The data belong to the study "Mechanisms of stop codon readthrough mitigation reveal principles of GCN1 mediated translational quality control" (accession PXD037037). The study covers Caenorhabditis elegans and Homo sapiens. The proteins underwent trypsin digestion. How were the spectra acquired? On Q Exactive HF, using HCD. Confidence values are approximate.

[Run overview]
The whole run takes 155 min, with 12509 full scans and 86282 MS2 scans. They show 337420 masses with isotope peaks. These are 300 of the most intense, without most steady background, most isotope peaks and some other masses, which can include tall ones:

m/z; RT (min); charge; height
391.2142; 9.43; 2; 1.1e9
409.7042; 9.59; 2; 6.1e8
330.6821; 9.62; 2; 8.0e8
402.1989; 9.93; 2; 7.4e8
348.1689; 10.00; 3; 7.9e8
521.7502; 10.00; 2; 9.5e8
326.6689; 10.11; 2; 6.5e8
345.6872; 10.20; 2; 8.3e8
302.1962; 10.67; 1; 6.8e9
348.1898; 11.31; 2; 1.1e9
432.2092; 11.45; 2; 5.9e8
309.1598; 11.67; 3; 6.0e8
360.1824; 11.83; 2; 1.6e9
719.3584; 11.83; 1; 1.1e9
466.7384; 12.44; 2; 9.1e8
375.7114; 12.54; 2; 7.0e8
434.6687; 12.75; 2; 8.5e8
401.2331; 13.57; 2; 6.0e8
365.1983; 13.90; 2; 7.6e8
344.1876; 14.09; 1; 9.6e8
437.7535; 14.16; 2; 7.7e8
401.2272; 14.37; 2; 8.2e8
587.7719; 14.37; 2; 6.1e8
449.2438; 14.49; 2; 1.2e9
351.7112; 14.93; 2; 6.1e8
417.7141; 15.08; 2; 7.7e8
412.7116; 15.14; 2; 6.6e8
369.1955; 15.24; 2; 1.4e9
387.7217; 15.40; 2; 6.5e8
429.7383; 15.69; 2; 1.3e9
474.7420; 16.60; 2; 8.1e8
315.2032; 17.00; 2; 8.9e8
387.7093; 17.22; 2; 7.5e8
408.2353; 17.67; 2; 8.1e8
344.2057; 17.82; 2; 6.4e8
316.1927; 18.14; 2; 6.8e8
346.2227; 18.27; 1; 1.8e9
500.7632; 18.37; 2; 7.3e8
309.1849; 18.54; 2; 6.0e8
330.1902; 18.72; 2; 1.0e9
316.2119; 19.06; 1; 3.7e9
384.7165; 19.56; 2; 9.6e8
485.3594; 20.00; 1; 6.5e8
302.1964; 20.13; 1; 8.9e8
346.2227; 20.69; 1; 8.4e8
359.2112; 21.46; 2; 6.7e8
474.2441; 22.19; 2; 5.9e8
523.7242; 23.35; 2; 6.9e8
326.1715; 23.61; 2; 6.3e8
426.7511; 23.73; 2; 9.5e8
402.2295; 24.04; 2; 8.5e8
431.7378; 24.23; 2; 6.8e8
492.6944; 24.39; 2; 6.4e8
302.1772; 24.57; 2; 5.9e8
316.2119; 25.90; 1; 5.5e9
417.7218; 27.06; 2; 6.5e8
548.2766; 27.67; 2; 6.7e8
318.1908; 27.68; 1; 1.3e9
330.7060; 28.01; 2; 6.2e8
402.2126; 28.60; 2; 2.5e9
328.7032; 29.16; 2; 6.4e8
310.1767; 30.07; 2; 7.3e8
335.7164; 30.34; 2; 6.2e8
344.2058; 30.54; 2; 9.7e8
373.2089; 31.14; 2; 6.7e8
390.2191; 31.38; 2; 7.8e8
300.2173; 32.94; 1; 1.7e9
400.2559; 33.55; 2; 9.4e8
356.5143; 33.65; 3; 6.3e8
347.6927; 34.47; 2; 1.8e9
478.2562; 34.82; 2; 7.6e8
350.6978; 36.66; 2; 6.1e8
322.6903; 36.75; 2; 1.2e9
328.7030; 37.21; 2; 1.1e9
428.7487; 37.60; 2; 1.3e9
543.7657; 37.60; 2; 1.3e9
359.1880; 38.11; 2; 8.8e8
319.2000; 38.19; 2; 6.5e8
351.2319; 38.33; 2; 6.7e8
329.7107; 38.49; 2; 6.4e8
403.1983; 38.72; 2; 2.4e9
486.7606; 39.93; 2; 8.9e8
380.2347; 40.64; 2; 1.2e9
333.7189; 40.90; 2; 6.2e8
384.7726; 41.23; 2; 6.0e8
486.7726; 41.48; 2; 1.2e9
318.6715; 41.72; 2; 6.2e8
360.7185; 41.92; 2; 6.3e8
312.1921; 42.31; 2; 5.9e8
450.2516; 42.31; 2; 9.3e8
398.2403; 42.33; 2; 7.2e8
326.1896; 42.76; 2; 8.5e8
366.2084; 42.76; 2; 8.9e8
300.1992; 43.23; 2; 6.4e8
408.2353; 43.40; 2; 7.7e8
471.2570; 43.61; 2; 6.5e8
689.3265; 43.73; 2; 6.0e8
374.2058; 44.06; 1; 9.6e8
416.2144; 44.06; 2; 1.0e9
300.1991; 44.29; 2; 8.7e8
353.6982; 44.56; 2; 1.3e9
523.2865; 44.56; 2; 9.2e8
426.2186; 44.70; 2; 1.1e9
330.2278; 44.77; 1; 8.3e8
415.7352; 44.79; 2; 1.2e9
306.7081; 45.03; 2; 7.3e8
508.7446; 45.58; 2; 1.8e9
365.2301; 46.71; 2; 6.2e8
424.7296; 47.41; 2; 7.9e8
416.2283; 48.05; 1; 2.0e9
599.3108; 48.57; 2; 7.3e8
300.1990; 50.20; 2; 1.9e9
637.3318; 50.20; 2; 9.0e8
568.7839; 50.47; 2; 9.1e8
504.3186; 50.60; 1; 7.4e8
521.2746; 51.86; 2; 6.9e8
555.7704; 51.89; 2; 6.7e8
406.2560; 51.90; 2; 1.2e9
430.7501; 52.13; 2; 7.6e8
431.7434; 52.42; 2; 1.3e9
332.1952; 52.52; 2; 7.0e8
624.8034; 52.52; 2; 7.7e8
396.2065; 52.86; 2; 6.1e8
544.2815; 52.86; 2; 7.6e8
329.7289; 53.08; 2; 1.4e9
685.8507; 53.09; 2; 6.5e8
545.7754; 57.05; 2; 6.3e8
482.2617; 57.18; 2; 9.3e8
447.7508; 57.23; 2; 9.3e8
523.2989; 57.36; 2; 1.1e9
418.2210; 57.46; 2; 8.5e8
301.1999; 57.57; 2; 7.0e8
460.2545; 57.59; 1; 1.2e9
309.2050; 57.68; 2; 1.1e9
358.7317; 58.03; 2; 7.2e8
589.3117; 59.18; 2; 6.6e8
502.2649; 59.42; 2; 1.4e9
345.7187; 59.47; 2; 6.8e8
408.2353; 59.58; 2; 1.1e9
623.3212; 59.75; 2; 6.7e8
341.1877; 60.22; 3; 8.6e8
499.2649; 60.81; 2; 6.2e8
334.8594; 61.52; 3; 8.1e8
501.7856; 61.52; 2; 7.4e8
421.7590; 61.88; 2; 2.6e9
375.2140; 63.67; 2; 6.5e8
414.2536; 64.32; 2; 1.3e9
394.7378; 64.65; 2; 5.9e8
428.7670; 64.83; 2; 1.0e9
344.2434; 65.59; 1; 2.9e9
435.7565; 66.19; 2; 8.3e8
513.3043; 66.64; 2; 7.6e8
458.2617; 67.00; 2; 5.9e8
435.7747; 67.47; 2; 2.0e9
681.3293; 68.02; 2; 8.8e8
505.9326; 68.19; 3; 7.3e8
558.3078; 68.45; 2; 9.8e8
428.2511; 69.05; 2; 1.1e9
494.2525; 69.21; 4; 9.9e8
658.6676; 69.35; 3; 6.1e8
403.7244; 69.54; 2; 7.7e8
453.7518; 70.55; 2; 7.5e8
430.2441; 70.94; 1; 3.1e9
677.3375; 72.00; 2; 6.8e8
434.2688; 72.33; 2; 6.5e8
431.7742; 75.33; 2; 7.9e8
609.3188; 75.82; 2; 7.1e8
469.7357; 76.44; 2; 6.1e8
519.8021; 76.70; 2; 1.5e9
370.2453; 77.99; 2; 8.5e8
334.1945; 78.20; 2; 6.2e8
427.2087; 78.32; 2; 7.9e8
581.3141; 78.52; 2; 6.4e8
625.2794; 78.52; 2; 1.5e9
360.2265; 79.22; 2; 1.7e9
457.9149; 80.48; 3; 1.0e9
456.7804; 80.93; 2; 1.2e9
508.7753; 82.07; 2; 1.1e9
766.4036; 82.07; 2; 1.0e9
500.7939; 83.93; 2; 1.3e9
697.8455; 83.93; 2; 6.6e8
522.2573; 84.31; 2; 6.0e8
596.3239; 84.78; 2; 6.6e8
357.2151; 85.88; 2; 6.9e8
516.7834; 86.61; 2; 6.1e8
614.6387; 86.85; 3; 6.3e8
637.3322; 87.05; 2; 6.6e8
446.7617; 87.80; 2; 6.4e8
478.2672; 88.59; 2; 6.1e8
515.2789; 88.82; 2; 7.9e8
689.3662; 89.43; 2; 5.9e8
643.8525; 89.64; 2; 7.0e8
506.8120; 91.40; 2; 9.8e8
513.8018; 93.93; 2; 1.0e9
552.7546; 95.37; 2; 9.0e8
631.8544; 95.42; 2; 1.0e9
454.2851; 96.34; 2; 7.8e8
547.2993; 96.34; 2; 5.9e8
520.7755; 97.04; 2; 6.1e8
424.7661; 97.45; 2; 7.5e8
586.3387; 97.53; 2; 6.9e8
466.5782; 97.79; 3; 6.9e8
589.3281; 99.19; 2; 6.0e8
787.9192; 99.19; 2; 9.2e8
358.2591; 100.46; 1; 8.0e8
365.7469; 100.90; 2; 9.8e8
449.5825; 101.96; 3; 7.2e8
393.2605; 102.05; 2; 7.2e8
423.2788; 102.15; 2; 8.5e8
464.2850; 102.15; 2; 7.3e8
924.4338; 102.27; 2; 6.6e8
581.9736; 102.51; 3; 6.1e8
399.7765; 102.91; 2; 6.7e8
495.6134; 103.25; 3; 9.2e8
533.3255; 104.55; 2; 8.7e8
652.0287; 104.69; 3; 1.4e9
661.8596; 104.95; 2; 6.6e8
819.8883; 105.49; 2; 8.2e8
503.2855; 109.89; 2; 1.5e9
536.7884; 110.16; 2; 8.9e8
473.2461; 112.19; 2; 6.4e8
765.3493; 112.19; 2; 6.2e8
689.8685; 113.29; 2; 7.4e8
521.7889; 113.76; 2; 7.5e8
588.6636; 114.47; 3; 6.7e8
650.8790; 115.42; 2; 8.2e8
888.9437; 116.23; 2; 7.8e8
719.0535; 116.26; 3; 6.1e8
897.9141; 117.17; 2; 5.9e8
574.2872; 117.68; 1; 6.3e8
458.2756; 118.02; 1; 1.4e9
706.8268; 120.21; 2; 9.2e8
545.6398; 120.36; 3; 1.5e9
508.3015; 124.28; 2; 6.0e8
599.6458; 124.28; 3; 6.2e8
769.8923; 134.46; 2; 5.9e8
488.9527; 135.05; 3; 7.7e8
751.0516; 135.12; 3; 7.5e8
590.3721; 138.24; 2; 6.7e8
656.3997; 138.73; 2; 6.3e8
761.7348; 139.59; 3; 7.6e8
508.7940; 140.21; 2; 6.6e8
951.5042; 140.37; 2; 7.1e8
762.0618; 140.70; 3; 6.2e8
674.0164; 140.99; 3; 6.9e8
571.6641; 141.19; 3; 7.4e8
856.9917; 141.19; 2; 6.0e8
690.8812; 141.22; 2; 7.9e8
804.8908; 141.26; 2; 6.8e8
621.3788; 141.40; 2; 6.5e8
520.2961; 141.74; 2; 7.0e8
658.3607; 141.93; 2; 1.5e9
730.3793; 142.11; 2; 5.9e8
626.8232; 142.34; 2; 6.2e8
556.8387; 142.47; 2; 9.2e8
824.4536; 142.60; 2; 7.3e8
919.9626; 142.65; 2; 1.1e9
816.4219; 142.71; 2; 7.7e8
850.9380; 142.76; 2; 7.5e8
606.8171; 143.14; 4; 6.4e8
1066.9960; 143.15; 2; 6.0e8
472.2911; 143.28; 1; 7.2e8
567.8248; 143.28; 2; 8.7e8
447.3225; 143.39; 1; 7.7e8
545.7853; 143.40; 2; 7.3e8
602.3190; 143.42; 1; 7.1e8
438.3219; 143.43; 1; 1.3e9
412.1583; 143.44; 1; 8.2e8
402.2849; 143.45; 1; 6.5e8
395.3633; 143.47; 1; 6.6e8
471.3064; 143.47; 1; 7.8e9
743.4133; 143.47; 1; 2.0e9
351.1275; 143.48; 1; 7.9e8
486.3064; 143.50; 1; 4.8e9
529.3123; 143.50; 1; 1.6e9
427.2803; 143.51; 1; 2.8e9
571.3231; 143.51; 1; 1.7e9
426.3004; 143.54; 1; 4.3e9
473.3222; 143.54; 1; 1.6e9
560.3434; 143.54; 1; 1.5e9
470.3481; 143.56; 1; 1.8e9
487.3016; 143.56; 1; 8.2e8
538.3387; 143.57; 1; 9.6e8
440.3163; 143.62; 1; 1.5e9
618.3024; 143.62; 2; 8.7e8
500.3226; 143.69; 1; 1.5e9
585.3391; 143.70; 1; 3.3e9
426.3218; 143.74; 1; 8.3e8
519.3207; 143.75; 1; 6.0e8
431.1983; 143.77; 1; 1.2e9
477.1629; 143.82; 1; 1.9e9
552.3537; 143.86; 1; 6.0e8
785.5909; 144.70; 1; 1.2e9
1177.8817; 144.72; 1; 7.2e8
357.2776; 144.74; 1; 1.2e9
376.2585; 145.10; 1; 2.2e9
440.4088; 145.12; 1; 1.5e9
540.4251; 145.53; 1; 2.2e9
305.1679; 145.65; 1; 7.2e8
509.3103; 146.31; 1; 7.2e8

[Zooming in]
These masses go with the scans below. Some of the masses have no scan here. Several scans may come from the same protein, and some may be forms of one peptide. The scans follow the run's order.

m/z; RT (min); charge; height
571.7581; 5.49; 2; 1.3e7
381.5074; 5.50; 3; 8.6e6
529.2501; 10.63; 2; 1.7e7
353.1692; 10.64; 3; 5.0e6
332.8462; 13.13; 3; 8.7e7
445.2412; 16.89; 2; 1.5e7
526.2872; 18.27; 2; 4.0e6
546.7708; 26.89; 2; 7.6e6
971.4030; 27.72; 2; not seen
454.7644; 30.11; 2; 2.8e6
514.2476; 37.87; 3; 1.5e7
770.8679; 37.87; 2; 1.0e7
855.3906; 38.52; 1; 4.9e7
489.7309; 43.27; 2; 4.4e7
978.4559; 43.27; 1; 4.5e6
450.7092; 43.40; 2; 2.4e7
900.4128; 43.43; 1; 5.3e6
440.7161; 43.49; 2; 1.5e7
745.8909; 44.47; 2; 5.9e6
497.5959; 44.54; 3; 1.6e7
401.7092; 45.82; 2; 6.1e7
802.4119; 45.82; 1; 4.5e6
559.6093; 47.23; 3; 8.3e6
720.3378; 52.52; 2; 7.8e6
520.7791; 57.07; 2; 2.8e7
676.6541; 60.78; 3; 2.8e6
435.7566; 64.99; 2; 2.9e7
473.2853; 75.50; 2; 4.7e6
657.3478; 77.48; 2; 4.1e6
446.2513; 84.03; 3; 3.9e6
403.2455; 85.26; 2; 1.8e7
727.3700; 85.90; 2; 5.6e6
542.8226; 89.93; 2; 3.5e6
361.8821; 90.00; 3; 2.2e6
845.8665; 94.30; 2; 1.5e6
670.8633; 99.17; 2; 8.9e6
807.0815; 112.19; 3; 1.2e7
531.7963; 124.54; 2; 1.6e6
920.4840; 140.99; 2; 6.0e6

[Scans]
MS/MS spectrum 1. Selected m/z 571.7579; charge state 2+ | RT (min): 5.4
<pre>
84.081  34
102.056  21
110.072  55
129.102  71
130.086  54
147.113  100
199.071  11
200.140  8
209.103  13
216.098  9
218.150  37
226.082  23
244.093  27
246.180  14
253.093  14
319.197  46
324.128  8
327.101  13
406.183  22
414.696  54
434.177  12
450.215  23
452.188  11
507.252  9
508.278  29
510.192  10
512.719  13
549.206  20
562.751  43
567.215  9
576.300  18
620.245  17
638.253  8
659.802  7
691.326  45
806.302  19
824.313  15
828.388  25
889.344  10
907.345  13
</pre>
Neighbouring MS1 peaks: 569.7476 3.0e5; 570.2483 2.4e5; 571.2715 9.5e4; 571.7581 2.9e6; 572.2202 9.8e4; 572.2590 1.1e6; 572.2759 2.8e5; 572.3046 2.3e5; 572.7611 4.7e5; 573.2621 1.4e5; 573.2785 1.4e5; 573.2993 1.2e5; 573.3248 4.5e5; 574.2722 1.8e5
Leading candidate: ENAHDAADTAK
Confidence: near certain
Lower-ranked matches: none in contention
Identified fragments: 147.113 y1 | 129.102 y1-H2O | 110.072 imm H | 130.086 y1-NH3 | 414.696 y8 2+ | 319.197 y3 | 691.326 y7 | 562.751 precursor-H2O 2+ | 218.150 y2 | 84.081 imm K-NH3 | 244.093 b2 | 828.388 y8 | 450.215 y9 2+ | 226.082 b2-H2O | 406.183 y8-NH3 2+ | 102.056 a1 | 549.206 b5-H2O | 806.302 b8-H2O | 576.300 y6 | 620.245 b6-H2O | 824.313 b8 | 253.093 internal-HD | 209.103 internal-AH | 434.177 b4-H2O | 452.188 b4 | 567.215 b5 | 216.098 a2 | 638.253 b6 | 200.140 y2-H2O | 324.128 internal-AHD

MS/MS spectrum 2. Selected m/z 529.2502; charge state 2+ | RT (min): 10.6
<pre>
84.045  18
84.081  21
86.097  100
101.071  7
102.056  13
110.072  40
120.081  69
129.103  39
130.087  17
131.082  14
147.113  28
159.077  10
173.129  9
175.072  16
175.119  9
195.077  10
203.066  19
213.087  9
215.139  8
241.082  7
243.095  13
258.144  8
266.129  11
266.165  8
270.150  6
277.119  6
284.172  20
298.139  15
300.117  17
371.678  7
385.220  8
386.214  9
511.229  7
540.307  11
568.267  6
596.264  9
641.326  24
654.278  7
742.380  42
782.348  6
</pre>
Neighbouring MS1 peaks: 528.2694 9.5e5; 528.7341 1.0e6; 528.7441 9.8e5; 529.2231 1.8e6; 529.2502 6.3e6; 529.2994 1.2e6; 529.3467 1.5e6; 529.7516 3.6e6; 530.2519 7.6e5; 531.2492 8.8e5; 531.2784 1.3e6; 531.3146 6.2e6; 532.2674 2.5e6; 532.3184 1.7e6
Leading candidate: DSITGDNAHK
Confidence: very likely
Lower-ranked matches: none in contention
Identified fragments: 86.097 imm L/I | 110.072 imm H | 129.103 y1-H2O | 147.113 y1 | 84.081 imm K-NH3 | 284.172 y2 | 203.066 b2 | 130.087 y1-NH3 | 175.072 a2 | 298.139 b3-H2O | 371.678 y7 2+

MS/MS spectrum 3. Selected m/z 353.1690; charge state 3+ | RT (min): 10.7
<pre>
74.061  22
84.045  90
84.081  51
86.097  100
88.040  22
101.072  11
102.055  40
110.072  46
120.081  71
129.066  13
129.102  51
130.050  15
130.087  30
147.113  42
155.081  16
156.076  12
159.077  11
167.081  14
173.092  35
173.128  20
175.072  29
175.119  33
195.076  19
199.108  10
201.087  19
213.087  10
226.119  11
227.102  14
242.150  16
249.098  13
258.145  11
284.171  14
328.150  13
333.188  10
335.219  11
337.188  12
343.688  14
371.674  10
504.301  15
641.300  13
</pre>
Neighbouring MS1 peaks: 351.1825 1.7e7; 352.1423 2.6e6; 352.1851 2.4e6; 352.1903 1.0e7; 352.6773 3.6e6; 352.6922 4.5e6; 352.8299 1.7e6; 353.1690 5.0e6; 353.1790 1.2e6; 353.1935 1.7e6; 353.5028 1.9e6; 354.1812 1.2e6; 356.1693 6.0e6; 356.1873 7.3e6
The same neutral mass as scan 2, in a different charge state and at about the same time. Shared peaks include scan 2's y1, y2 and y7 2+.
Leading candidate: DSITGDNAHK
Confidence: very likely
Lower-ranked matches: none in contention
Identified fragments: 86.097 imm L/I | 84.081 imm K-NH3 | 129.102 y1-H2O | 110.072 imm H | 147.113 y1 | 130.087 y1-NH3 | 175.072 a2 | 88.040 a1 | 74.061 y1 2+ | 284.171 y2 | 641.300 y6 | 371.674 y7 2+

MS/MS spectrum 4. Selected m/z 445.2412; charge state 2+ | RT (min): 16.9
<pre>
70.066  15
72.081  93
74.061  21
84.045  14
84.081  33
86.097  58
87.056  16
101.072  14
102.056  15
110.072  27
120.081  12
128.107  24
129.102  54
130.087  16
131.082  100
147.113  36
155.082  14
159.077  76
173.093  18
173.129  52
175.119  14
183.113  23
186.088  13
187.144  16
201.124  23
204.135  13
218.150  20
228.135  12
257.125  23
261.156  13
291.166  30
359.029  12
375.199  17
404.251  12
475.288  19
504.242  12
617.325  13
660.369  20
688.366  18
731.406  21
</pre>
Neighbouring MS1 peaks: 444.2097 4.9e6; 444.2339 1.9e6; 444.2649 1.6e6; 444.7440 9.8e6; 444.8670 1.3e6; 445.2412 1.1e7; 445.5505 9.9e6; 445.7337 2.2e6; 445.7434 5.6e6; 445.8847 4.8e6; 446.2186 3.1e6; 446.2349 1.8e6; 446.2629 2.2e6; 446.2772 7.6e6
Leading candidate: SAAGQALSGK
Confidence: near certain
Lower-ranked matches: none in contention
Identified fragments: 131.082 a2 | 159.077 b2 | 86.097 imm L/I | 129.102 y1-H2O | 147.113 y1 | 84.081 imm K-NH3 | 291.166 y3 | 257.125 internal-AGQ | 731.406 y8 | 660.369 y7 | 475.288 y5 | 130.087 y1-NH3 | 101.072 imm Q | 84.045 imm Q-NH3 | 204.135 y2 | 404.251 y4

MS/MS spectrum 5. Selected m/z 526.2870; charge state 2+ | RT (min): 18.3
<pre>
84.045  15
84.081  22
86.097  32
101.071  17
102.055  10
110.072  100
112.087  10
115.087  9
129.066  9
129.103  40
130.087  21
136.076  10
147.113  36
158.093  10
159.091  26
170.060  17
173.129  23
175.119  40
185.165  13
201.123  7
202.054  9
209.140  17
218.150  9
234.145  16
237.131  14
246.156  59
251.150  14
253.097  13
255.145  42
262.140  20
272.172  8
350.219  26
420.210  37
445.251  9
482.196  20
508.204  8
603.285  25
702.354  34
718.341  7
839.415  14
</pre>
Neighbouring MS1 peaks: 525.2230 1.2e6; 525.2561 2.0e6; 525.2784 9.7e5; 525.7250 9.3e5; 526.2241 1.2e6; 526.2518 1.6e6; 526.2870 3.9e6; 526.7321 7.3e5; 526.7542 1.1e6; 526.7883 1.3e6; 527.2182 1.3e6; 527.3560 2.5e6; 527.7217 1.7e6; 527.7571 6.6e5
Leading candidate: VLHVQNDAR
Confidence: near certain
Lower-ranked matches: none in contention
Identified fragments: 110.072 imm H | 246.156 y2 | 175.119 y1 | 420.210 y7 2+ | 702.354 y6 | 86.097 imm L/I | 350.219 b3 | 603.285 y5 | 101.071 imm Q | 84.045 imm Q-NH3 | 251.150 internal-LH | 839.415 y7 | 185.165 a2 | 158.093 y1-NH3 | 112.087 imm R-NH3

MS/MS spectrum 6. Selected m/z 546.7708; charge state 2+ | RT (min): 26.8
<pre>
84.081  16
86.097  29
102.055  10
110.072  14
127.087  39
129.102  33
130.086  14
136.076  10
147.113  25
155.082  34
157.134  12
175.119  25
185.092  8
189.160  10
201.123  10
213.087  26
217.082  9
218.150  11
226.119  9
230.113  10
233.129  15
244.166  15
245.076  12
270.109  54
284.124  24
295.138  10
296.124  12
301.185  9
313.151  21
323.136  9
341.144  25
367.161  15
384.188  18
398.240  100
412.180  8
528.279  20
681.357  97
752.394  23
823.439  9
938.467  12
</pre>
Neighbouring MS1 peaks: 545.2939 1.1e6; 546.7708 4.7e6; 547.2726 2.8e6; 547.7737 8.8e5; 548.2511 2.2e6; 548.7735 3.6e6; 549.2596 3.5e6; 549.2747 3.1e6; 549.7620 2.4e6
Leading candidate: GPDAAPGEPGPK
Confidence: near certain
Lower-ranked matches: none in contention
Identified fragments: 398.240 y4 | 681.357 y7 | 270.109 b3 | 127.087 a2 | 155.082 b2 | 129.102 y1-H2O | 213.087 internal-PD | 341.144 b4 | 147.113 y1 | 284.124 internal-PDA | 752.394 y8 | 313.151 a4 | 384.188 a5 | 84.081 imm K-NH3 | 244.166 y2 | 130.086 y1-NH3 | 938.467 y10 | 102.055 imm E | 226.119 internal-APG | 323.136 b4-H2O | 301.185 y3 | 823.439 y9 | 185.092 internal-PD-CO | 412.180 b5

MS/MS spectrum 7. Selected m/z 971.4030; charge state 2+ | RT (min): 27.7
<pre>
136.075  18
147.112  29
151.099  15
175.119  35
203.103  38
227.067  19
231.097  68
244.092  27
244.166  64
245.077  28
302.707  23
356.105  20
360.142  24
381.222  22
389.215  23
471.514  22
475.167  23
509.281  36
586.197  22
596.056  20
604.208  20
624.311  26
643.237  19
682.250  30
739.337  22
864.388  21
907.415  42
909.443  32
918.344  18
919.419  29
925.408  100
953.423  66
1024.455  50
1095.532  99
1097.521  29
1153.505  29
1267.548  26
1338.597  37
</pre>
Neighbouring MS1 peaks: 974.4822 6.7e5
Leading candidate: TEEDEANEVGEDDQHPK
Confidence: near certain
Lower-ranked matches: none in contention
Identified fragments: 925.408 y8 | 231.097 b2 | 244.166 y2 | 1024.455 y9 | 203.103 a2 | 1338.597 y12 | 509.281 y4 | 1153.505 y10 | 147.112 y1 | 245.077 internal-ED | 244.092 internal-NE | 624.311 y5 | 1267.548 y11 | 360.142 b3 | 475.167 b4 | 586.197 b5-H2O | 739.337 y6 | 381.222 y3 | 604.208 b5 | 227.067 internal-ED-H2O | 918.344 b8

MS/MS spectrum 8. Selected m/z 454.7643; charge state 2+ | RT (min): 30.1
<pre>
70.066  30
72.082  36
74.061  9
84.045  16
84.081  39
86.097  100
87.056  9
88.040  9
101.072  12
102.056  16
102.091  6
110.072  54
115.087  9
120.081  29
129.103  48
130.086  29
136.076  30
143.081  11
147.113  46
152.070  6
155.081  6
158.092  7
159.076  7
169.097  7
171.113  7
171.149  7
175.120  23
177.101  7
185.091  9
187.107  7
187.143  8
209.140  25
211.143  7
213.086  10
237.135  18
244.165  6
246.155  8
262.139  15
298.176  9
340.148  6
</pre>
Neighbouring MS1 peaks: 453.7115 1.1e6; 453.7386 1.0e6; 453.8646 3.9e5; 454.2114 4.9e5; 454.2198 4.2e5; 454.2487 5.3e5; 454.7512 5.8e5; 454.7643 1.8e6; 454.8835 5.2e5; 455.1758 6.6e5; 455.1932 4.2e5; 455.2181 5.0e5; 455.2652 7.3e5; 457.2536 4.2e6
Leading candidate: HVSPIIDK
Confidence: very likely
Lower-ranked matches: none in contention
Identified fragments: 86.097 imm L/I | 110.072 imm H | 129.103 y1-H2O | 147.113 y1 | 84.081 imm K-NH3 | 72.082 imm V | 70.066 imm P | 130.086 y1-NH3 | 209.140 a2 | 237.135 b2 | 262.139 y2 | 185.091 internal-SP | 298.176 internal-SPI | 88.040 imm D | 187.107 internal-VS | 211.143 internal-PI | 169.097 internal-VS-H2O

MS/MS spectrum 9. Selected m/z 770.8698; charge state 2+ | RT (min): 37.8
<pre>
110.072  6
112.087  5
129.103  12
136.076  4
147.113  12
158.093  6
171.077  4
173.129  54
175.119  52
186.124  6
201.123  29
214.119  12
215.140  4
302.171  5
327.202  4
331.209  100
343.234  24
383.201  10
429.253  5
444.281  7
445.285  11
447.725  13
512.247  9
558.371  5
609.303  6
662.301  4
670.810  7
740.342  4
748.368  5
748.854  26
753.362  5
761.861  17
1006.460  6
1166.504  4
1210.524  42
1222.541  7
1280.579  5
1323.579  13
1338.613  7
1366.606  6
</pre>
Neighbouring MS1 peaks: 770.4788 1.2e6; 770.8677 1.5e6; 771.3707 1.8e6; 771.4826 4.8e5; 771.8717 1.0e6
Leading candidate: TVTSEEERYDGVR
Confidence: near certain
Lower-ranked matches: none in contention
Identified fragments: 331.209 y3 | 173.129 a2 | 175.119 y1 | 1210.524 b10 | 201.123 b2 | 761.861 precursor-H2O 2+ | 447.725 y7 2+ | 1323.579 y11-NH3 | 383.201 y6 2+ | 512.247 y8 2+ | 1222.541 y10-NH3 | 670.810 y11 2+ | 1338.613 a12 | 1006.460 y8-NH3 | 158.093 y1-NH3 | 609.303 y5 | 1366.606 b12 | 302.171 b3 | 748.368 y6-NH3 | 112.087 imm R-NH3 | 136.076 imm Y | 662.301 y11-NH3 2+

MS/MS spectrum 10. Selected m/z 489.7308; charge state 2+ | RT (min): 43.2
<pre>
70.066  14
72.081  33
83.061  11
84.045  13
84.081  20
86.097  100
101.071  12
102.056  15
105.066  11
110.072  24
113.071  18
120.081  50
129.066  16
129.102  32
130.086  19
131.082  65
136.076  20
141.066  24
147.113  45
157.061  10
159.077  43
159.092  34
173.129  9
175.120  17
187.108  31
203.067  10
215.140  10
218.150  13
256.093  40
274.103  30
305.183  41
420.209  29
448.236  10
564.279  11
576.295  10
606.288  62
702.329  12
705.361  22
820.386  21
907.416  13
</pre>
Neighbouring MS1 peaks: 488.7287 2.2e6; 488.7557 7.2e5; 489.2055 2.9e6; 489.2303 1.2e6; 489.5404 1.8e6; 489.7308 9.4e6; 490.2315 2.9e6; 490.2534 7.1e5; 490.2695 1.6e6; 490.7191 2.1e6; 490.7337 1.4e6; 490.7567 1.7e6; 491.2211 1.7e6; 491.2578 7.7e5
Leading candidate: ASDVWDSAK
Confidence: near certain
Lower-ranked matches: none in contention
Identified fragments: 131.082 a2 | 606.288 y5 | 147.113 y1 | 159.077 b2 | 305.183 y3 | 256.093 b3-H2O | 159.092 imm W | 72.081 imm V | 129.102 y1-H2O | 274.103 b3 | 420.209 y4 | 141.066 b2-H2O | 705.361 y6 | 820.386 y7 | 84.081 imm K-NH3 | 130.086 y1-NH3 | 218.150 y2 | 907.416 y8 | 203.067 internal-SD

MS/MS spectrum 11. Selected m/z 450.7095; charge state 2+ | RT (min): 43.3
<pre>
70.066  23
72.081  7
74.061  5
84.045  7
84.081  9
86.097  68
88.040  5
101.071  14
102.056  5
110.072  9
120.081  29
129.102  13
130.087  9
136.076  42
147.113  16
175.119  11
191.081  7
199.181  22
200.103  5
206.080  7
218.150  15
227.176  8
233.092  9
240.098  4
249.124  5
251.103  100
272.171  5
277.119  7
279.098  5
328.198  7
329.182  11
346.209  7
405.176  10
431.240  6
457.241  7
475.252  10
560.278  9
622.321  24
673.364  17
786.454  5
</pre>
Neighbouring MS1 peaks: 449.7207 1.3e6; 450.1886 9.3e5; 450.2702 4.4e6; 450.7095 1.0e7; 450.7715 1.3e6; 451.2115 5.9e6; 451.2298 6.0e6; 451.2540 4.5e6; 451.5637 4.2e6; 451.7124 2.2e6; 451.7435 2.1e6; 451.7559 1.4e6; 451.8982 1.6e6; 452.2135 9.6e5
Leading candidate: DYFEQAK
Confidence: very likely
Lower-ranked matches: none in contention
Identified fragments: 251.103 a2 | 136.076 imm Y | 120.081 imm F | 622.321 y5 | 147.113 y1 | 218.150 y2 | 101.071 imm Q | 129.102 y1-H2O | 329.182 y3-NH3 | 475.252 y4 | 405.176 internal-FEQ | 84.081 imm K-NH3 | 130.087 y1-NH3 | 346.209 y3 | 328.198 y3-H2O | 457.241 y4-H2O | 277.119 internal-FE | 84.045 imm E-H2O | 88.040 a1 | 200.103 internal-QA | 279.098 b2 | 102.056 imm E | 249.124 internal-FE-CO

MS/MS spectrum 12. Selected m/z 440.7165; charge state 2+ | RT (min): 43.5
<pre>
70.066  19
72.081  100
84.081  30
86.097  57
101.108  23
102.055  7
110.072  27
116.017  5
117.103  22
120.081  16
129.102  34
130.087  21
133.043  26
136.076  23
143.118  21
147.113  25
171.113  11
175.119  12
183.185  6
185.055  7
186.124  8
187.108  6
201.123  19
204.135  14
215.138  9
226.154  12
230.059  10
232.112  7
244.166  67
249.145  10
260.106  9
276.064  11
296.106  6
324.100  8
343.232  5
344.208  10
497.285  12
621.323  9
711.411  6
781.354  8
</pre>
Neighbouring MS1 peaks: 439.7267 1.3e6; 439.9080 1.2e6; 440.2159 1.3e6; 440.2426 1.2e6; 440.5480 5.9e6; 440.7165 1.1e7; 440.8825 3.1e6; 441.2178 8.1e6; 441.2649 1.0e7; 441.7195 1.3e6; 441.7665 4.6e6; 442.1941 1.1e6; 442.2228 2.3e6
Leading candidate: VC(cam)YDVPK
Confidence: near certain
Lower-ranked matches: none in contention
Identified fragments: 72.081 imm V | 244.166 y2 | 129.102 y1-H2O | 84.081 imm K-NH3 | 133.043 imm C(cam) | 147.113 y1 | 101.108 imm K | 136.076 imm Y | 130.087 y1-NH3 | 70.066 imm P | 226.154 y2-H2O | 621.323 y5 | 260.106 b2 | 781.354 y6 | 232.112 a2 | 343.232 y3

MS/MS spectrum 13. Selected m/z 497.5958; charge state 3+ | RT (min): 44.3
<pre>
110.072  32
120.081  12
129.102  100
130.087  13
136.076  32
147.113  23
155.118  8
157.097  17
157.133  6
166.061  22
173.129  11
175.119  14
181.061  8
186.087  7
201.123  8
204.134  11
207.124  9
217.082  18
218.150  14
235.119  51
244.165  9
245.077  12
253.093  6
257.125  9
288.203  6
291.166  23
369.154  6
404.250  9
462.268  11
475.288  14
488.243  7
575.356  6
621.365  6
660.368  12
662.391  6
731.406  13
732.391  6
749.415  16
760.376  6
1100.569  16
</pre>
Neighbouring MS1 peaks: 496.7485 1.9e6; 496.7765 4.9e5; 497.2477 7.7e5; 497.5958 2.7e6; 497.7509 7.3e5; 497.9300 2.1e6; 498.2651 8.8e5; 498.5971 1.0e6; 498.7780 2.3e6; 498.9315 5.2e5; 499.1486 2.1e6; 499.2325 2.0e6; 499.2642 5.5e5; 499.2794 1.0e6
Against scan 4, this peptide measures about 601.30 Da heavier. Shared peaks include that scan's y1, y2, y3, y4, y5, y7 and y8. Moved by the same mass: scan 4's b2 to 760.376 (b8 here).
Leading candidate: GVPHPNSAAGQALSGK
Confidence: near certain
Lower-ranked matches: none in contention
Identified fragments: 129.102 a2 | 235.119 internal-PH | 110.072 imm H | 147.113 y1 | 291.166 y3 | 157.097 b2 | 1100.569 y12 | 475.288 y5 | 130.087 y1-NH3 | 731.406 y8 | 660.368 y7 | 204.134 y2 | 173.129 internal-LS-CO | 207.124 internal-PH-CO | 404.250 y4 | 257.125 internal-AGQ | 201.123 internal-LS | 186.087 internal-GQ | 760.376 b8

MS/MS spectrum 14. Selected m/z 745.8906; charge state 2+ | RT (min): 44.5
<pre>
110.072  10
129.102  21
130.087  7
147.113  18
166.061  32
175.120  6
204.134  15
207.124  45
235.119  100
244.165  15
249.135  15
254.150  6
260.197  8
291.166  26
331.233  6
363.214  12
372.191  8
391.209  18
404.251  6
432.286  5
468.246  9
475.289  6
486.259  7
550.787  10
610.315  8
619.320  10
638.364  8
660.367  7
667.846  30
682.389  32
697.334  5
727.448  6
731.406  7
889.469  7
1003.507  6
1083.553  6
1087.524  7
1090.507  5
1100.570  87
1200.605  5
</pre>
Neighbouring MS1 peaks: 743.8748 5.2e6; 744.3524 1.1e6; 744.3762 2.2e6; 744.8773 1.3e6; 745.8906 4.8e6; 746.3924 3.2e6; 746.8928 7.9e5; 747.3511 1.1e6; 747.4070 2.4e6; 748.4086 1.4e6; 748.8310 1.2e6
Same neutral mass as scan 13, in a different charge state and at about the same time. The peaks in common include that scan's y1, y2, y3, y4, y5, y7, y8 and y12.
Leading candidate: GVPHPNSAAGQALSGK
Confidence: near certain
Lower-ranked matches: none in contention
Identified fragments: 235.119 internal-PH | 1100.570 y12 | 207.124 internal-PH-CO | 667.846 y14 2+ | 291.166 y3 | 129.102 a2 | 391.209 b4 | 147.113 y1 | 204.134 y2 | 363.214 a4 | 550.787 y12 2+ | 110.072 imm H | 619.320 y13 2+ | 610.315 y13-H2O 2+ | 889.469 y10 | 1087.524 b12 | 660.367 y7 | 731.406 y8 | 130.087 y1-NH3 | 1003.507 y11 | 254.150 b3 | 475.289 y5 | 1083.553 y12-NH3 | 404.251 y4 | 1200.605 b13

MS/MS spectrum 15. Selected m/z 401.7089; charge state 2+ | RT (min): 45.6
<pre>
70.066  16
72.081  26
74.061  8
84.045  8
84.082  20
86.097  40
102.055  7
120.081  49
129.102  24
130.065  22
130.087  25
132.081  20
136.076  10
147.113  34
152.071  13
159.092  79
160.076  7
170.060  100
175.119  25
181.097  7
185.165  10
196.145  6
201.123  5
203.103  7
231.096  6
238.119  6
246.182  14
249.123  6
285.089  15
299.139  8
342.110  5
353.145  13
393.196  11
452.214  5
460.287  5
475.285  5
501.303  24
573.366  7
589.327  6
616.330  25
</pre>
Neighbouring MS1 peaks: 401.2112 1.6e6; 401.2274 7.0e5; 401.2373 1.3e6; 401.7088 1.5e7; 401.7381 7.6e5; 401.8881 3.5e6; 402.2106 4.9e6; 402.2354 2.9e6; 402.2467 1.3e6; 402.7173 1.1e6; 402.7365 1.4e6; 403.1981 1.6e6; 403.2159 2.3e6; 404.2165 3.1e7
Leading candidate: WDGPTVK
Confidence: near certain
Lower-ranked matches: none in contention
Identified fragments: 159.092 imm W | 147.113 y1 | 72.081 imm V | 130.087 y1-NH3 | 616.330 y6 | 501.303 y5 | 129.102 y1-H2O | 84.082 imm K-NH3 | 70.066 imm P | 246.182 y2 | 393.196 precursor-NH3 2+ | 74.061 imm T

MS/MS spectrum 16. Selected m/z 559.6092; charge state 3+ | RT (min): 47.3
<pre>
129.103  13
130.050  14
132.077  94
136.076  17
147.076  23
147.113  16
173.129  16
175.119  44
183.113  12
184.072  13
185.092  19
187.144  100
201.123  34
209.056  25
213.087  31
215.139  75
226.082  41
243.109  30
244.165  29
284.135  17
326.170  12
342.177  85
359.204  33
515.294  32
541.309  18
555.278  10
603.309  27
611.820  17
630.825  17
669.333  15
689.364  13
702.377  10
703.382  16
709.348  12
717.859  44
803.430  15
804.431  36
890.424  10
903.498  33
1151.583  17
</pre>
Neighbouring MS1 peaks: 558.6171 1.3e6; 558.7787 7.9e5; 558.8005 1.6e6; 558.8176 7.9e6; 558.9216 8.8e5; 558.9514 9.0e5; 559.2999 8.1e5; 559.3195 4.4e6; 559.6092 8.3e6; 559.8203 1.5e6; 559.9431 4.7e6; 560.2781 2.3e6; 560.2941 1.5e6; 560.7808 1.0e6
Leading candidate: NQPDLANIREQNHQ
Confidence: near certain
Lower-ranked matches: none in contention
Identified fragments: 717.859 y12 2+ | 226.082 b2-NH3 | 243.109 b2 | 603.309 y10-NH3 2+ | 147.076 y1 | 611.820 y10 2+ | 284.135 y2 | 1151.583 b10 | 669.333 y11 2+ | 130.050 y1-NH3 | 326.170 internal-PDL | 709.348 y12-NH3 2+ | 555.278 y9 2+

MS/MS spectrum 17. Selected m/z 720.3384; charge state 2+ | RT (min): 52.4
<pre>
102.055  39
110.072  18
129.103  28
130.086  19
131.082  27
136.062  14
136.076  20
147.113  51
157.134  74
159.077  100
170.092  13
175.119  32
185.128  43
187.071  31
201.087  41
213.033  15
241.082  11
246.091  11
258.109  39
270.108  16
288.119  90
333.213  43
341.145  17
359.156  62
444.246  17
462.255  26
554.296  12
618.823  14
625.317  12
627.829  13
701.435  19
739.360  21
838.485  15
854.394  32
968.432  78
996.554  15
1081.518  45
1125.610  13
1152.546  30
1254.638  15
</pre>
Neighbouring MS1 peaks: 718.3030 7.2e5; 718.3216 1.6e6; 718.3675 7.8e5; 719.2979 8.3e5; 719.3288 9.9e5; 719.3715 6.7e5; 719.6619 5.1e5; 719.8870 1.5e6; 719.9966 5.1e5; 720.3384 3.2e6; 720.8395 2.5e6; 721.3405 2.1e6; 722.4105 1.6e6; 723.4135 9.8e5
Leading candidate: TGEALNDNYESVK
Confidence: near certain
Lower-ranked matches: none in contention
Identified fragments: 159.077 b2 | 288.119 b3 | 968.432 y8 | 157.134 internal-AL-CO | 359.156 b4 | 147.113 y1 | 1081.518 y9 | 185.128 internal-AL | 333.213 y3 | 201.087 internal-EA | 102.055 imm E | 258.109 internal-GEA | 854.394 y7 | 187.071 internal-GE | 1152.546 y10 | 129.103 y1-H2O | 131.082 a2 | 462.255 y4 | 739.360 y6 | 136.076 imm Y | 130.086 y1-NH3 | 341.145 b4-H2O | 444.246 y4-H2O | 270.108 b3-H2O | 625.317 y5

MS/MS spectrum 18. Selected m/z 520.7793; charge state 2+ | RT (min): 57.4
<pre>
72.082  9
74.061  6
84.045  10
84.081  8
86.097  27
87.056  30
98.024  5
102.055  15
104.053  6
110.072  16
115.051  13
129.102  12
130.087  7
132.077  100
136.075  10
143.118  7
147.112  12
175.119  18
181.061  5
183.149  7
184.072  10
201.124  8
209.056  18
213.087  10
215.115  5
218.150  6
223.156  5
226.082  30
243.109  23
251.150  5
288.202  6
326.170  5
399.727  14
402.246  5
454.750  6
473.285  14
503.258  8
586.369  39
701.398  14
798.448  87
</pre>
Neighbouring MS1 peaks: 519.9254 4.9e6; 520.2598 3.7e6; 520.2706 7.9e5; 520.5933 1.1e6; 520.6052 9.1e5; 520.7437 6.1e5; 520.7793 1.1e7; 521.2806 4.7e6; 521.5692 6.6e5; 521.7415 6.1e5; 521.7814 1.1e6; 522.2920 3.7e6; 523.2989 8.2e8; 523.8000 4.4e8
Leading candidate: NQPDLANIR
Confidence: near certain
Lower-ranked matches: none in contention
Identified fragments: 798.448 y7 | 586.369 y5 | 226.082 b2-NH3 | 87.056 a1 | 86.097 imm L/I | 243.109 b2 | 175.119 y1 | 473.285 y4 | 399.727 y7 2+ | 701.398 y6 | 213.087 internal-PD | 84.045 imm Q-NH3 | 454.750 y8-H2O 2+ | 288.202 y2 | 326.170 internal-PDL | 215.115 a2 | 402.246 y3

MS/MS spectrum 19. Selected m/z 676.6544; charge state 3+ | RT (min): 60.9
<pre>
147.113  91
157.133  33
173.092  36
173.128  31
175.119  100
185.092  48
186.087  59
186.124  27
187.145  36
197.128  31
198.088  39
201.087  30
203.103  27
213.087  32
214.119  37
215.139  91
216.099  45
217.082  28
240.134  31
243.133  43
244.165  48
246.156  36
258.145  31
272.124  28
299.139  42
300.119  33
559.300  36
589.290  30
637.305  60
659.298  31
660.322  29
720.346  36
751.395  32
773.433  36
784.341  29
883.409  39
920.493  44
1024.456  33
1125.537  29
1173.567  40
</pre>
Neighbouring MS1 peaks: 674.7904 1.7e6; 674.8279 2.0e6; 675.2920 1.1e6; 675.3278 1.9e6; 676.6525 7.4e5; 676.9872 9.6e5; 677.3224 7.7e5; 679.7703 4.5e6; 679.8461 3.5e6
Leading candidate: ETFENIHHSATTAVDEAR
Confidence: toss-up
Lower-ranked matches: none in contention
Identified fragments: 175.119 y1 | 246.156 y2 | 213.087 b2-H2O | 589.290 y5 | 660.322 y6 | 203.103 a2

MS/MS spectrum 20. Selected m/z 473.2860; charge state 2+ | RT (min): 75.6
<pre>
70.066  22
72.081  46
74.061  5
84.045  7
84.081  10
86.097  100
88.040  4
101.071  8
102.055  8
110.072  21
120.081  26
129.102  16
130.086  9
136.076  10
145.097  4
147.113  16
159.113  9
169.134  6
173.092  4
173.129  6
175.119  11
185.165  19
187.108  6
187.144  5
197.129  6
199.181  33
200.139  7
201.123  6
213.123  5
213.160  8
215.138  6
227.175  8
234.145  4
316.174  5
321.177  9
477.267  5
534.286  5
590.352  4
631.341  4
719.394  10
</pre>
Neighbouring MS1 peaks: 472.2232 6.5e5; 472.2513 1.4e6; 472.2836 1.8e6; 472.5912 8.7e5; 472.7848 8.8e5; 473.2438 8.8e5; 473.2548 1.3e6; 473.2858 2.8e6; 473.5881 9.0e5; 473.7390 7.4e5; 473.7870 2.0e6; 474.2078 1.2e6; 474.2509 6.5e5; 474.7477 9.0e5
Leading candidate: LIELGVSSK
Confidence: near certain
Lower-ranked matches: none in contention
Identified fragments: 86.097 imm L/I | 72.081 imm V | 199.181 a2 | 129.102 y1-H2O | 147.113 y1 | 719.394 y7 | 84.081 imm K-NH3 | 321.177 y3 | 130.086 y1-NH3 | 159.113 internal-VS-CO | 102.055 imm E | 227.175 b2 | 84.045 imm E-H2O | 187.108 internal-VS | 477.267 y5 | 234.145 y2 | 590.352 y6

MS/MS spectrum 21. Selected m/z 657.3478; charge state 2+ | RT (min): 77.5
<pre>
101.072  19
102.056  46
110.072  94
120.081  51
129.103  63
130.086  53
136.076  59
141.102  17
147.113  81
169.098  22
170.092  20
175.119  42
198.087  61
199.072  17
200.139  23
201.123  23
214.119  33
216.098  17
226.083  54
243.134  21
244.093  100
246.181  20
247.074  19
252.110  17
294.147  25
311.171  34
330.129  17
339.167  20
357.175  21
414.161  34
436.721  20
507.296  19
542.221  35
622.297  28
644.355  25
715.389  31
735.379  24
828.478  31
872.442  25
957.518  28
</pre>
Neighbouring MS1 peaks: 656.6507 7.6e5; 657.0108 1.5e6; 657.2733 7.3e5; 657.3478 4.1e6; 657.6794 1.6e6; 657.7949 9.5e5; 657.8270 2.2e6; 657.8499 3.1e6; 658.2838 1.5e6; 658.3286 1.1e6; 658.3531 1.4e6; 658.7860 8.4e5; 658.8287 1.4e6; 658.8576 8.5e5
Leading candidate: ENIELAHNFVK
Confidence: near certain
Lower-ranked matches: none in contention
Identified fragments: 244.093 b2 | 110.072 imm H | 147.113 y1 | 129.103 y1-H2O | 226.083 b2-H2O | 130.086 y1-NH3 | 120.081 imm F | 102.056 a1 | 715.389 y6 | 828.478 y7 | 957.518 y8 | 644.355 y5 | 243.134 internal-IE | 357.175 b3 | 246.181 y2 | 339.167 b3-H2O | 507.296 y4 | 216.098 a2 | 252.110 internal-HN
Probably mixed in: EAEIHLGNFER (2+), giving 175.119 y1 | 330.129 b3 | 622.297 y5 | 735.379 y6 | 872.442 y7

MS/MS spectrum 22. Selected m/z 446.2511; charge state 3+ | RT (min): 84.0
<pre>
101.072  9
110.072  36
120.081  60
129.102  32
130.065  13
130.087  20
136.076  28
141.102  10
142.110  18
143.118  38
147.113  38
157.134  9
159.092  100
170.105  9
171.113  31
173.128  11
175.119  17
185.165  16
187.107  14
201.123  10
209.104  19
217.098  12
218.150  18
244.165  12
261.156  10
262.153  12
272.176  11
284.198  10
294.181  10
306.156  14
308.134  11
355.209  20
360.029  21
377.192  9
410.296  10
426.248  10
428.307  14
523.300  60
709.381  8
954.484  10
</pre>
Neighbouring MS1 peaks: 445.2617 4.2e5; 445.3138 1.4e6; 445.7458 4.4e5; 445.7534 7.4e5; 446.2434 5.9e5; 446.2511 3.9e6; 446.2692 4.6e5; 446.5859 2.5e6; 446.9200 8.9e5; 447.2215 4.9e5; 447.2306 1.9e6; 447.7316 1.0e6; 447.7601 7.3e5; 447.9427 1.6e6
Leading candidate: LGIVSGTWPAHAK
Confidence: near certain
Lower-ranked matches: none in contention
Identified fragments: 159.092 imm W | 523.300 y5 | 147.113 y1 | 143.118 a2 | 110.072 imm H | 129.102 y1-H2O | 171.113 b2 | 355.209 y3 | 130.087 y1-NH3 | 209.104 internal-AH | 218.150 y2 | 187.107 internal-VS | 306.156 internal-PAH | 262.153 y5 2+ | 954.484 y9 | 284.198 b3 | 201.123 y2-NH3 | 426.248 y4 | 377.192 internal-PAHA | 709.381 y6

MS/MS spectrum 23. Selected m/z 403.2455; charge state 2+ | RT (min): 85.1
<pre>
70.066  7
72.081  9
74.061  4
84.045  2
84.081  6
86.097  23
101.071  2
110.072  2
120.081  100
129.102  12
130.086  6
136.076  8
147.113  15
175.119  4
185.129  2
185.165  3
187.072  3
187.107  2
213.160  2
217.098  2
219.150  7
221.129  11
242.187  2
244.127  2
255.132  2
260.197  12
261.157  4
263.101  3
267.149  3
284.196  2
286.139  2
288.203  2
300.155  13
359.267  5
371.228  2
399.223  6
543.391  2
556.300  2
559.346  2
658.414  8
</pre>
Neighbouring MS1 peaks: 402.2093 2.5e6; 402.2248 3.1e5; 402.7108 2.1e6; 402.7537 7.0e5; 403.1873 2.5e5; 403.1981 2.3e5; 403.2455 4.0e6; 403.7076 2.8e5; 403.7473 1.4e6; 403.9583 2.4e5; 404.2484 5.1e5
Leading candidate: FVDALIK
Confidence: likely
Lower-ranked matches: none in contention
Identified fragments: 120.081 imm F | 86.097 imm L/I | 147.113 y1 | 300.155 internal-DAL | 129.102 y1-H2O | 260.197 y2 | 72.081 imm V | 658.414 y6 | 219.150 a2 | 130.086 y1-NH3 | 84.081 imm K-NH3 | 399.223 internal-VDAL | 187.072 internal-DA | 559.346 y5 | 185.129 internal-AL | 242.187 y2-H2O | 286.139 internal-VDA

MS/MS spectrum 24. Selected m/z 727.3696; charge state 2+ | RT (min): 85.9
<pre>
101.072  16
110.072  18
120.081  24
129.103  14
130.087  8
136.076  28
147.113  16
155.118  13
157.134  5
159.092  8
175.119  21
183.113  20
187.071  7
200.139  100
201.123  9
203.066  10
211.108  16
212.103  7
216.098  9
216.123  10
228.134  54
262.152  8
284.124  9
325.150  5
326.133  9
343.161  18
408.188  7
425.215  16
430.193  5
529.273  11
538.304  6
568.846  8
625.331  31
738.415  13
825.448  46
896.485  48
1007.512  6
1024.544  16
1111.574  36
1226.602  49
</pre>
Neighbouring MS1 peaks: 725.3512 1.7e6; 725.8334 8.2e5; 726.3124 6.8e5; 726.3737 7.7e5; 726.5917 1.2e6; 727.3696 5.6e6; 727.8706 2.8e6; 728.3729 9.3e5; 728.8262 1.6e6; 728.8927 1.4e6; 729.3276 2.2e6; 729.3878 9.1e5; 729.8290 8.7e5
Leading candidate: NLDSQASISIYSR
Confidence: near certain
Lower-ranked matches: none in contention
Identified fragments: 200.139 a2 | 228.134 b2 | 1226.602 y11 | 896.485 y8 | 825.448 y7 | 1111.574 y10 | 625.331 y5 | 136.076 imm Y | 175.119 y1 | 183.113 internal-SI-H2O | 343.161 b3 | 101.072 imm Q | 211.108 b2-NH3 | 425.215 y3 | 1024.544 y9 | 738.415 y6 | 203.066 internal-DS | 326.133 b3-NH3 | 201.123 internal-SI | 216.098 internal-SQ | 262.152 y2 | 408.188 y3-NH3 | 538.304 y4 | 1007.512 y9-NH3 | 325.150 b3-H2O | 430.193 b4

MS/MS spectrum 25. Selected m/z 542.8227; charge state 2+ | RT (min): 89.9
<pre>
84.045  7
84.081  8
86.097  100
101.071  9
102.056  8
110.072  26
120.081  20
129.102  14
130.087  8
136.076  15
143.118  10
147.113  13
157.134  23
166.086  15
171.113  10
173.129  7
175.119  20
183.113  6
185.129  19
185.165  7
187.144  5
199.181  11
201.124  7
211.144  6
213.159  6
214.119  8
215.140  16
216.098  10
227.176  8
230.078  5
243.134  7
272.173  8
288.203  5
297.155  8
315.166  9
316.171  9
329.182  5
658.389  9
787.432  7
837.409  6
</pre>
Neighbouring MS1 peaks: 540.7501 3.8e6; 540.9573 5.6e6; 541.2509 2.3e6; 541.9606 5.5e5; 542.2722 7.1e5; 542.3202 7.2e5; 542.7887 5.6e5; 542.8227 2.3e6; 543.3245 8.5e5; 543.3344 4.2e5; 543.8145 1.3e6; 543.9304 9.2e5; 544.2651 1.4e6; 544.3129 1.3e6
Leading candidate: AVVFLEHIR via the M+1 peak
Confidence: long shot
Lower-ranked matches: TLGSANLPLAK - long shot
Identified fragments (first sequence): 86.097 imm L/I | 110.072 imm H | 120.081 imm F | 175.119 y1 | 171.113 b2 | 143.118 a2 | 102.056 imm E | 84.045 imm E-H2O | 288.203 y2

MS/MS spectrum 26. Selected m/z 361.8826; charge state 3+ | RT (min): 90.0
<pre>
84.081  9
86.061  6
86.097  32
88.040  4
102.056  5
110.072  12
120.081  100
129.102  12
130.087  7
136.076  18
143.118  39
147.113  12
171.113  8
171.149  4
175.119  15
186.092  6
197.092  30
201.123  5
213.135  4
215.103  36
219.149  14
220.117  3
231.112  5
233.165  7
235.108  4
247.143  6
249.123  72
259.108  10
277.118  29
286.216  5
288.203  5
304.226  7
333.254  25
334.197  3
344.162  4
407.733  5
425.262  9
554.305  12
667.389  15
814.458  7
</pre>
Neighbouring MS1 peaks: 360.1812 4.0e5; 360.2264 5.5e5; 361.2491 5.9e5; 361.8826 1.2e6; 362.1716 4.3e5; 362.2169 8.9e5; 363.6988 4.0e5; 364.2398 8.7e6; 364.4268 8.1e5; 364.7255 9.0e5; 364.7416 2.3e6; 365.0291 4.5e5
Leading candidate: AVVFLEHIR
Confidence: near certain
Lower-ranked matches: none in contention
Identified fragments: 120.081 imm F | 143.118 a2 | 86.097 imm L/I | 175.119 y1 | 667.389 y5 | 219.149 internal-VF-CO | 554.305 y4 | 110.072 imm H | 425.262 y3 | 171.113 b2 | 814.458 y6 | 247.143 internal-VF | 407.733 y6 2+ | 288.203 y2 | 102.056 imm E | 213.135 y3 2+ | 334.197 y5 2+

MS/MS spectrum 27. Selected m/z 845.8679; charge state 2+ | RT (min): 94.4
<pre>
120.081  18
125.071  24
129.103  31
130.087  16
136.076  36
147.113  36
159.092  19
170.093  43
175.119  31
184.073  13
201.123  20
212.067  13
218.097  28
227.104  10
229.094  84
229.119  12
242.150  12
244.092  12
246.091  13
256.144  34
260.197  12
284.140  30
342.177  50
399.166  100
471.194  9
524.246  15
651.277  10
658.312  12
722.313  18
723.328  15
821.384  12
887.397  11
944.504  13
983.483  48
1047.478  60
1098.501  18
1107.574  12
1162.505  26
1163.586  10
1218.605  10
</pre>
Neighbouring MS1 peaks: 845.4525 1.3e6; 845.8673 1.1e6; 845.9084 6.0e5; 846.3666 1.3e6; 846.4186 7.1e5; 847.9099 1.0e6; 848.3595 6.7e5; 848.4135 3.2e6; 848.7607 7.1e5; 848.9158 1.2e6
Leading candidate: NMPWDPEVANQM(ox)DK
Confidence: near certain
Lower-ranked matches: none in contention
Identified fragments: 399.166 internal-PWD | 1047.478 y9 | 983.483 y9-CH4SO | 147.113 y1 | 129.103 y1-H2O | 218.097 a2 | 1162.505 y10 | 159.092 imm W | 1098.501 y10-CH4SO | 722.313 y6 | 130.087 y1-NH3 | 524.246 y9 2+ | 723.328 y12 2+ | 246.091 b2 | 658.312 y6-CH4SO | 821.384 y7 | 651.277 y5

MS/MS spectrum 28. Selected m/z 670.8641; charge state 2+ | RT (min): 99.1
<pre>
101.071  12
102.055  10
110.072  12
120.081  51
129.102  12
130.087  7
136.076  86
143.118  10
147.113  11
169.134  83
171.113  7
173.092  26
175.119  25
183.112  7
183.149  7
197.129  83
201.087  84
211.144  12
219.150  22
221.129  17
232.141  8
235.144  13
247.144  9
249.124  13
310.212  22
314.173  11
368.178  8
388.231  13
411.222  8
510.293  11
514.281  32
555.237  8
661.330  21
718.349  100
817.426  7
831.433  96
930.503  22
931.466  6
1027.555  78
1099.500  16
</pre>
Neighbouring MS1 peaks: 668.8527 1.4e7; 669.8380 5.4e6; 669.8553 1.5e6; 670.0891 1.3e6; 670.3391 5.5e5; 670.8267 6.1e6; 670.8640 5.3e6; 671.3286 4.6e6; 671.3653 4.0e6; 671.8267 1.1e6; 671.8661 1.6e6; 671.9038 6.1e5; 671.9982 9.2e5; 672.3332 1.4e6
Leading candidate: AELPVIGGSEGVGR
Confidence: near certain
Lower-ranked matches: none in contention
Identified fragments: 718.349 y8 | 831.433 y9 | 201.087 b2 | 169.134 internal-PV-CO | 197.129 internal-PV | 1027.555 y11 | 514.281 y11 2+ | 173.092 a2 | 175.119 y1 | 930.503 y10 | 310.212 internal-LPV | 661.330 y7 | 388.231 y4 | 211.144 internal-LP | 314.173 b3 | 510.293 b5 | 143.118 internal-IG-CO | 102.055 imm E | 232.141 y2 | 411.222 b4 | 171.113 internal-IG | 183.149 internal-LP-CO

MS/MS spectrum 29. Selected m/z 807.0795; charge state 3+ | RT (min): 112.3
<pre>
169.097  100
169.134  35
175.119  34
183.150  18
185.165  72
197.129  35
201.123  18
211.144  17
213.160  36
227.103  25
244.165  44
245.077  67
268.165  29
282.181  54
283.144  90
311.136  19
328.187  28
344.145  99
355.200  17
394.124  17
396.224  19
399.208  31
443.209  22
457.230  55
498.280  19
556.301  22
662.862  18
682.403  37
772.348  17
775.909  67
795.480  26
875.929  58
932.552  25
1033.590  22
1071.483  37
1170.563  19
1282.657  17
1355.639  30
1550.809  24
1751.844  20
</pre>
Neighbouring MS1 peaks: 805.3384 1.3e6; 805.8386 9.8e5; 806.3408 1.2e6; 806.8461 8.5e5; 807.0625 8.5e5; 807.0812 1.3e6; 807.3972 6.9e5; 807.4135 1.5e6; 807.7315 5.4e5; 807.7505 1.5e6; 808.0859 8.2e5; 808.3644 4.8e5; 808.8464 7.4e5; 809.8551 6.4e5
Leading candidate: LVDEVIPVAQGQVGNQHFDEPK
Confidence: very likely
Lower-ranked matches: none in contention
Identified fragments: 344.145 internal-VDE | 185.165 a2 | 875.929 y16 2+ | 457.230 b4 | 244.165 y2 | 1071.483 y9 | 213.160 b2 | 1355.639 y12 | 268.165 internal-PVA | 328.187 b3 | 556.301 b5 | 1170.563 y10 | 396.224 internal-PVAQ | 355.200 y3-H2O

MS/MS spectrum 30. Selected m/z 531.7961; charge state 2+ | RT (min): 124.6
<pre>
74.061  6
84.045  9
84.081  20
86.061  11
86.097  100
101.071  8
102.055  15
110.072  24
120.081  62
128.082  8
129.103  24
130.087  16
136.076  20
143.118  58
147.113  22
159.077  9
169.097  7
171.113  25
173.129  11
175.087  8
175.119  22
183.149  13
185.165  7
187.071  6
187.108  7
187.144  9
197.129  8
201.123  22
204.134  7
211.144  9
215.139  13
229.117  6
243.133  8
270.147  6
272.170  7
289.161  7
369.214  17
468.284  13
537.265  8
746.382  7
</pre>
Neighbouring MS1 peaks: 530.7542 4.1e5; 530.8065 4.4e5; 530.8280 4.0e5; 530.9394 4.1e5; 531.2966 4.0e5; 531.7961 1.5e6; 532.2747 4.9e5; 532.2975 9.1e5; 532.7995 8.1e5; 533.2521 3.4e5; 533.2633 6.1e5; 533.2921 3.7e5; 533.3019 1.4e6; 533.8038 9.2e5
Leading candidate: GIELLSTW(ox)K
Confidence: toss-up
Lower-ranked matches: none in contention
Identified fragments: 86.097 imm L/I | 143.118 a2 | 171.113 b2 | 129.103 y1-H2O | 147.113 y1 | 84.081 imm K-NH3 | 130.087 y1-NH3 | 102.055 imm E | 84.045 imm E-H2O | 537.265 y4 | 74.061 imm T

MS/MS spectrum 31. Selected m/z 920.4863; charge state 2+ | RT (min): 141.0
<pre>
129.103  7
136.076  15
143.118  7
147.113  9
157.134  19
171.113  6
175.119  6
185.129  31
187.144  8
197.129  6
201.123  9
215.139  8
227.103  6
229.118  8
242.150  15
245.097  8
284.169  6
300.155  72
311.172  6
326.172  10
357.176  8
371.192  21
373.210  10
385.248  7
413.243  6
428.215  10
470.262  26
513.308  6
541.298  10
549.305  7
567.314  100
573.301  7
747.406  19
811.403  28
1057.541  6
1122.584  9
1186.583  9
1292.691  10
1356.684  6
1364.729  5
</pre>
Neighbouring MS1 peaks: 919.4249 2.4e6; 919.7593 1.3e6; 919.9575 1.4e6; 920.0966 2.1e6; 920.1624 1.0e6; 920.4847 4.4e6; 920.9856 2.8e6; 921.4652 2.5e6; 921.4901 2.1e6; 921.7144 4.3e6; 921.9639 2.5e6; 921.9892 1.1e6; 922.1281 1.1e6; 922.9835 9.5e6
Leading candidate: IADLAGIEFVPM(ox)PPPEK
Confidence: near certain
Lower-ranked matches: none in contention
Identified fragments: 567.314 y5 | 300.155 b3 | 185.129 b2 | 811.403 y7 | 470.262 y4 | 371.192 internal-ADLA | 747.406 y7-CH4SO | 157.134 a2 | 242.150 internal-LAG | 373.210 y3 | 541.298 b6 | 1292.691 y12-CH4SO | 201.123 internal-DL-CO | 147.113 y1 | 1186.583 y10 | 1122.584 y10-CH4SO | 245.097 internal-PM(ox) | 229.118 internal-DL | 357.176 internal-DLAG | 129.103 y1-H2O | 549.305 y5-H2O | 385.248 a4 | 143.118 internal-GI-CO | 1057.541 y9 | 1356.684 y12 | 171.113 internal-GI | 227.103 internal-PE | 413.243 b4 | 197.129 internal-VP

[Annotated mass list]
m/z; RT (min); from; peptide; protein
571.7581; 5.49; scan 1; ENAHDAADTAK; lea-1
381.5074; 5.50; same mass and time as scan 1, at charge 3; ENAHDAADTAK; lea-1
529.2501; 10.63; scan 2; DSITGDNAHK; lea-1
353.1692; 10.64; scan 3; DSITGDNAHK; lea-1
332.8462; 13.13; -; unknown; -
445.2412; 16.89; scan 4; SAAGQALSGK; F08B12.4
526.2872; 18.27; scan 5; VLHVQNDAR; dli-1
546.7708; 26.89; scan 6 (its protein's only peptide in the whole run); GPDAAPGEPGPK; dpy-4 (rests on one peptide)
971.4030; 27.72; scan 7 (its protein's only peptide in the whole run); TEEDEANEVGEDDQHPK; C33D9.6 (rests on one peptide)
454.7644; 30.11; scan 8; HVSPIIDK; trr-1
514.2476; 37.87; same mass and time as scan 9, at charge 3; TVTSEEERYDGVR; pcyt-1
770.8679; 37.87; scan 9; TVTSEEERYDGVR; pcyt-1
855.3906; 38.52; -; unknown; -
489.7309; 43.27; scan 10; ASDVWDSAK; lea-1
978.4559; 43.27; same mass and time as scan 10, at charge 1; ASDVWDSAK; lea-1
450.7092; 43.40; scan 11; DYFEQAK; lea-1
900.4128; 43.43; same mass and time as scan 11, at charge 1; DYFEQAK; lea-1
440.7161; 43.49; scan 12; VC(cam)YDVPK; C46C2.2
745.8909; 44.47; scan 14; GVPHPNSAAGQALSGK; F08B12.4
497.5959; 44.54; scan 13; GVPHPNSAAGQALSGK; F08B12.4
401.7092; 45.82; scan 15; WDGPTVK; spcs-2
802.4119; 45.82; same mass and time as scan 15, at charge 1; WDGPTVK; spcs-2
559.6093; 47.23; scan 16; NQPDLANIREQNHQ; F08B12.4
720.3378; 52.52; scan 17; TGEALNDNYESVK; lea-1
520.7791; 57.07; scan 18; NQPDLANIR; F08B12.4
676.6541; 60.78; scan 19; ETFENIHHSATTAVDEAR (uncertain); lea-1, if the peptide is right
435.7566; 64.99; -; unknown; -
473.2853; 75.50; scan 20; LIELGVSSK; ascc-1
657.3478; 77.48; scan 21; ENIELAHNFVK; cra-1
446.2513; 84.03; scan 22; LGIVSGTWPAHAK; clec-41
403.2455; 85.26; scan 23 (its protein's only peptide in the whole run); FVDALIK (uncertain); fnci-1, if the peptide is right (rests on one peptide)
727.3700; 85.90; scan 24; NLDSQASISIYSR; clec-41
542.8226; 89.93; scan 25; AVVFLEHIR via the M+1 peak (only a guess); cra-1, if the peptide is right
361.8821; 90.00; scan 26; AVVFLEHIR; cra-1
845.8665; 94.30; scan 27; NMPWDPEVANQM(ox)DK; mrpl-50
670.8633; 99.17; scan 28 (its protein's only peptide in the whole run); AELPVIGGSEGVGR; Y48A6B.9 (rests on one peptide)
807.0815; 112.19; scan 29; LVDEVIPVAQGQVGNQHFDEPK; lea-1
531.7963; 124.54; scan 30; GIELLSTW(ox)K (only a guess); pcyt-1, if the peptide is right
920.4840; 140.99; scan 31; IADLAGIEFVPM(ox)PPPEK; C46C2.2

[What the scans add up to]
- Scans 1, 2, 3, 10, 11, 17 and 29: 6 peptides of Plant Late Embryo Abundant (LEA) related (lea-1, H2FLL1). These scans cover residues 32-53, 195-217, 269-279, 959-967 and 1088-1094 of its 1397 residues. Scan 19 may belong here too.
- Scans 4, 13, 14, 16 and 18: 4 peptides of Uncharacterized protein F08B12.4 (F08B12.4, Q19191). These scans cover residues 13-28 and 89-102 of its 102 residues.
- Scans 12 and 31: 2 peptides of Major facilitator superfamily (MFS) profile domain-containing protein (C46C2.2, Q18655). These scans cover residues 51-57 and 264-280 of its 520 residues.
- Scans 21 and 26: 2 peptides of N-terminal acetyltransferase B complex subunit NAA25 homolog (cra-1, Q21986). These scans cover residues 285-295 and 877-885 of its 958 residues. Scan 25 may belong here too.
- Scans 22 and 24: 2 peptides of Cubilin (clec-41, P90732). These scans cover residues 349-361 and 502-514 of its 545 residues.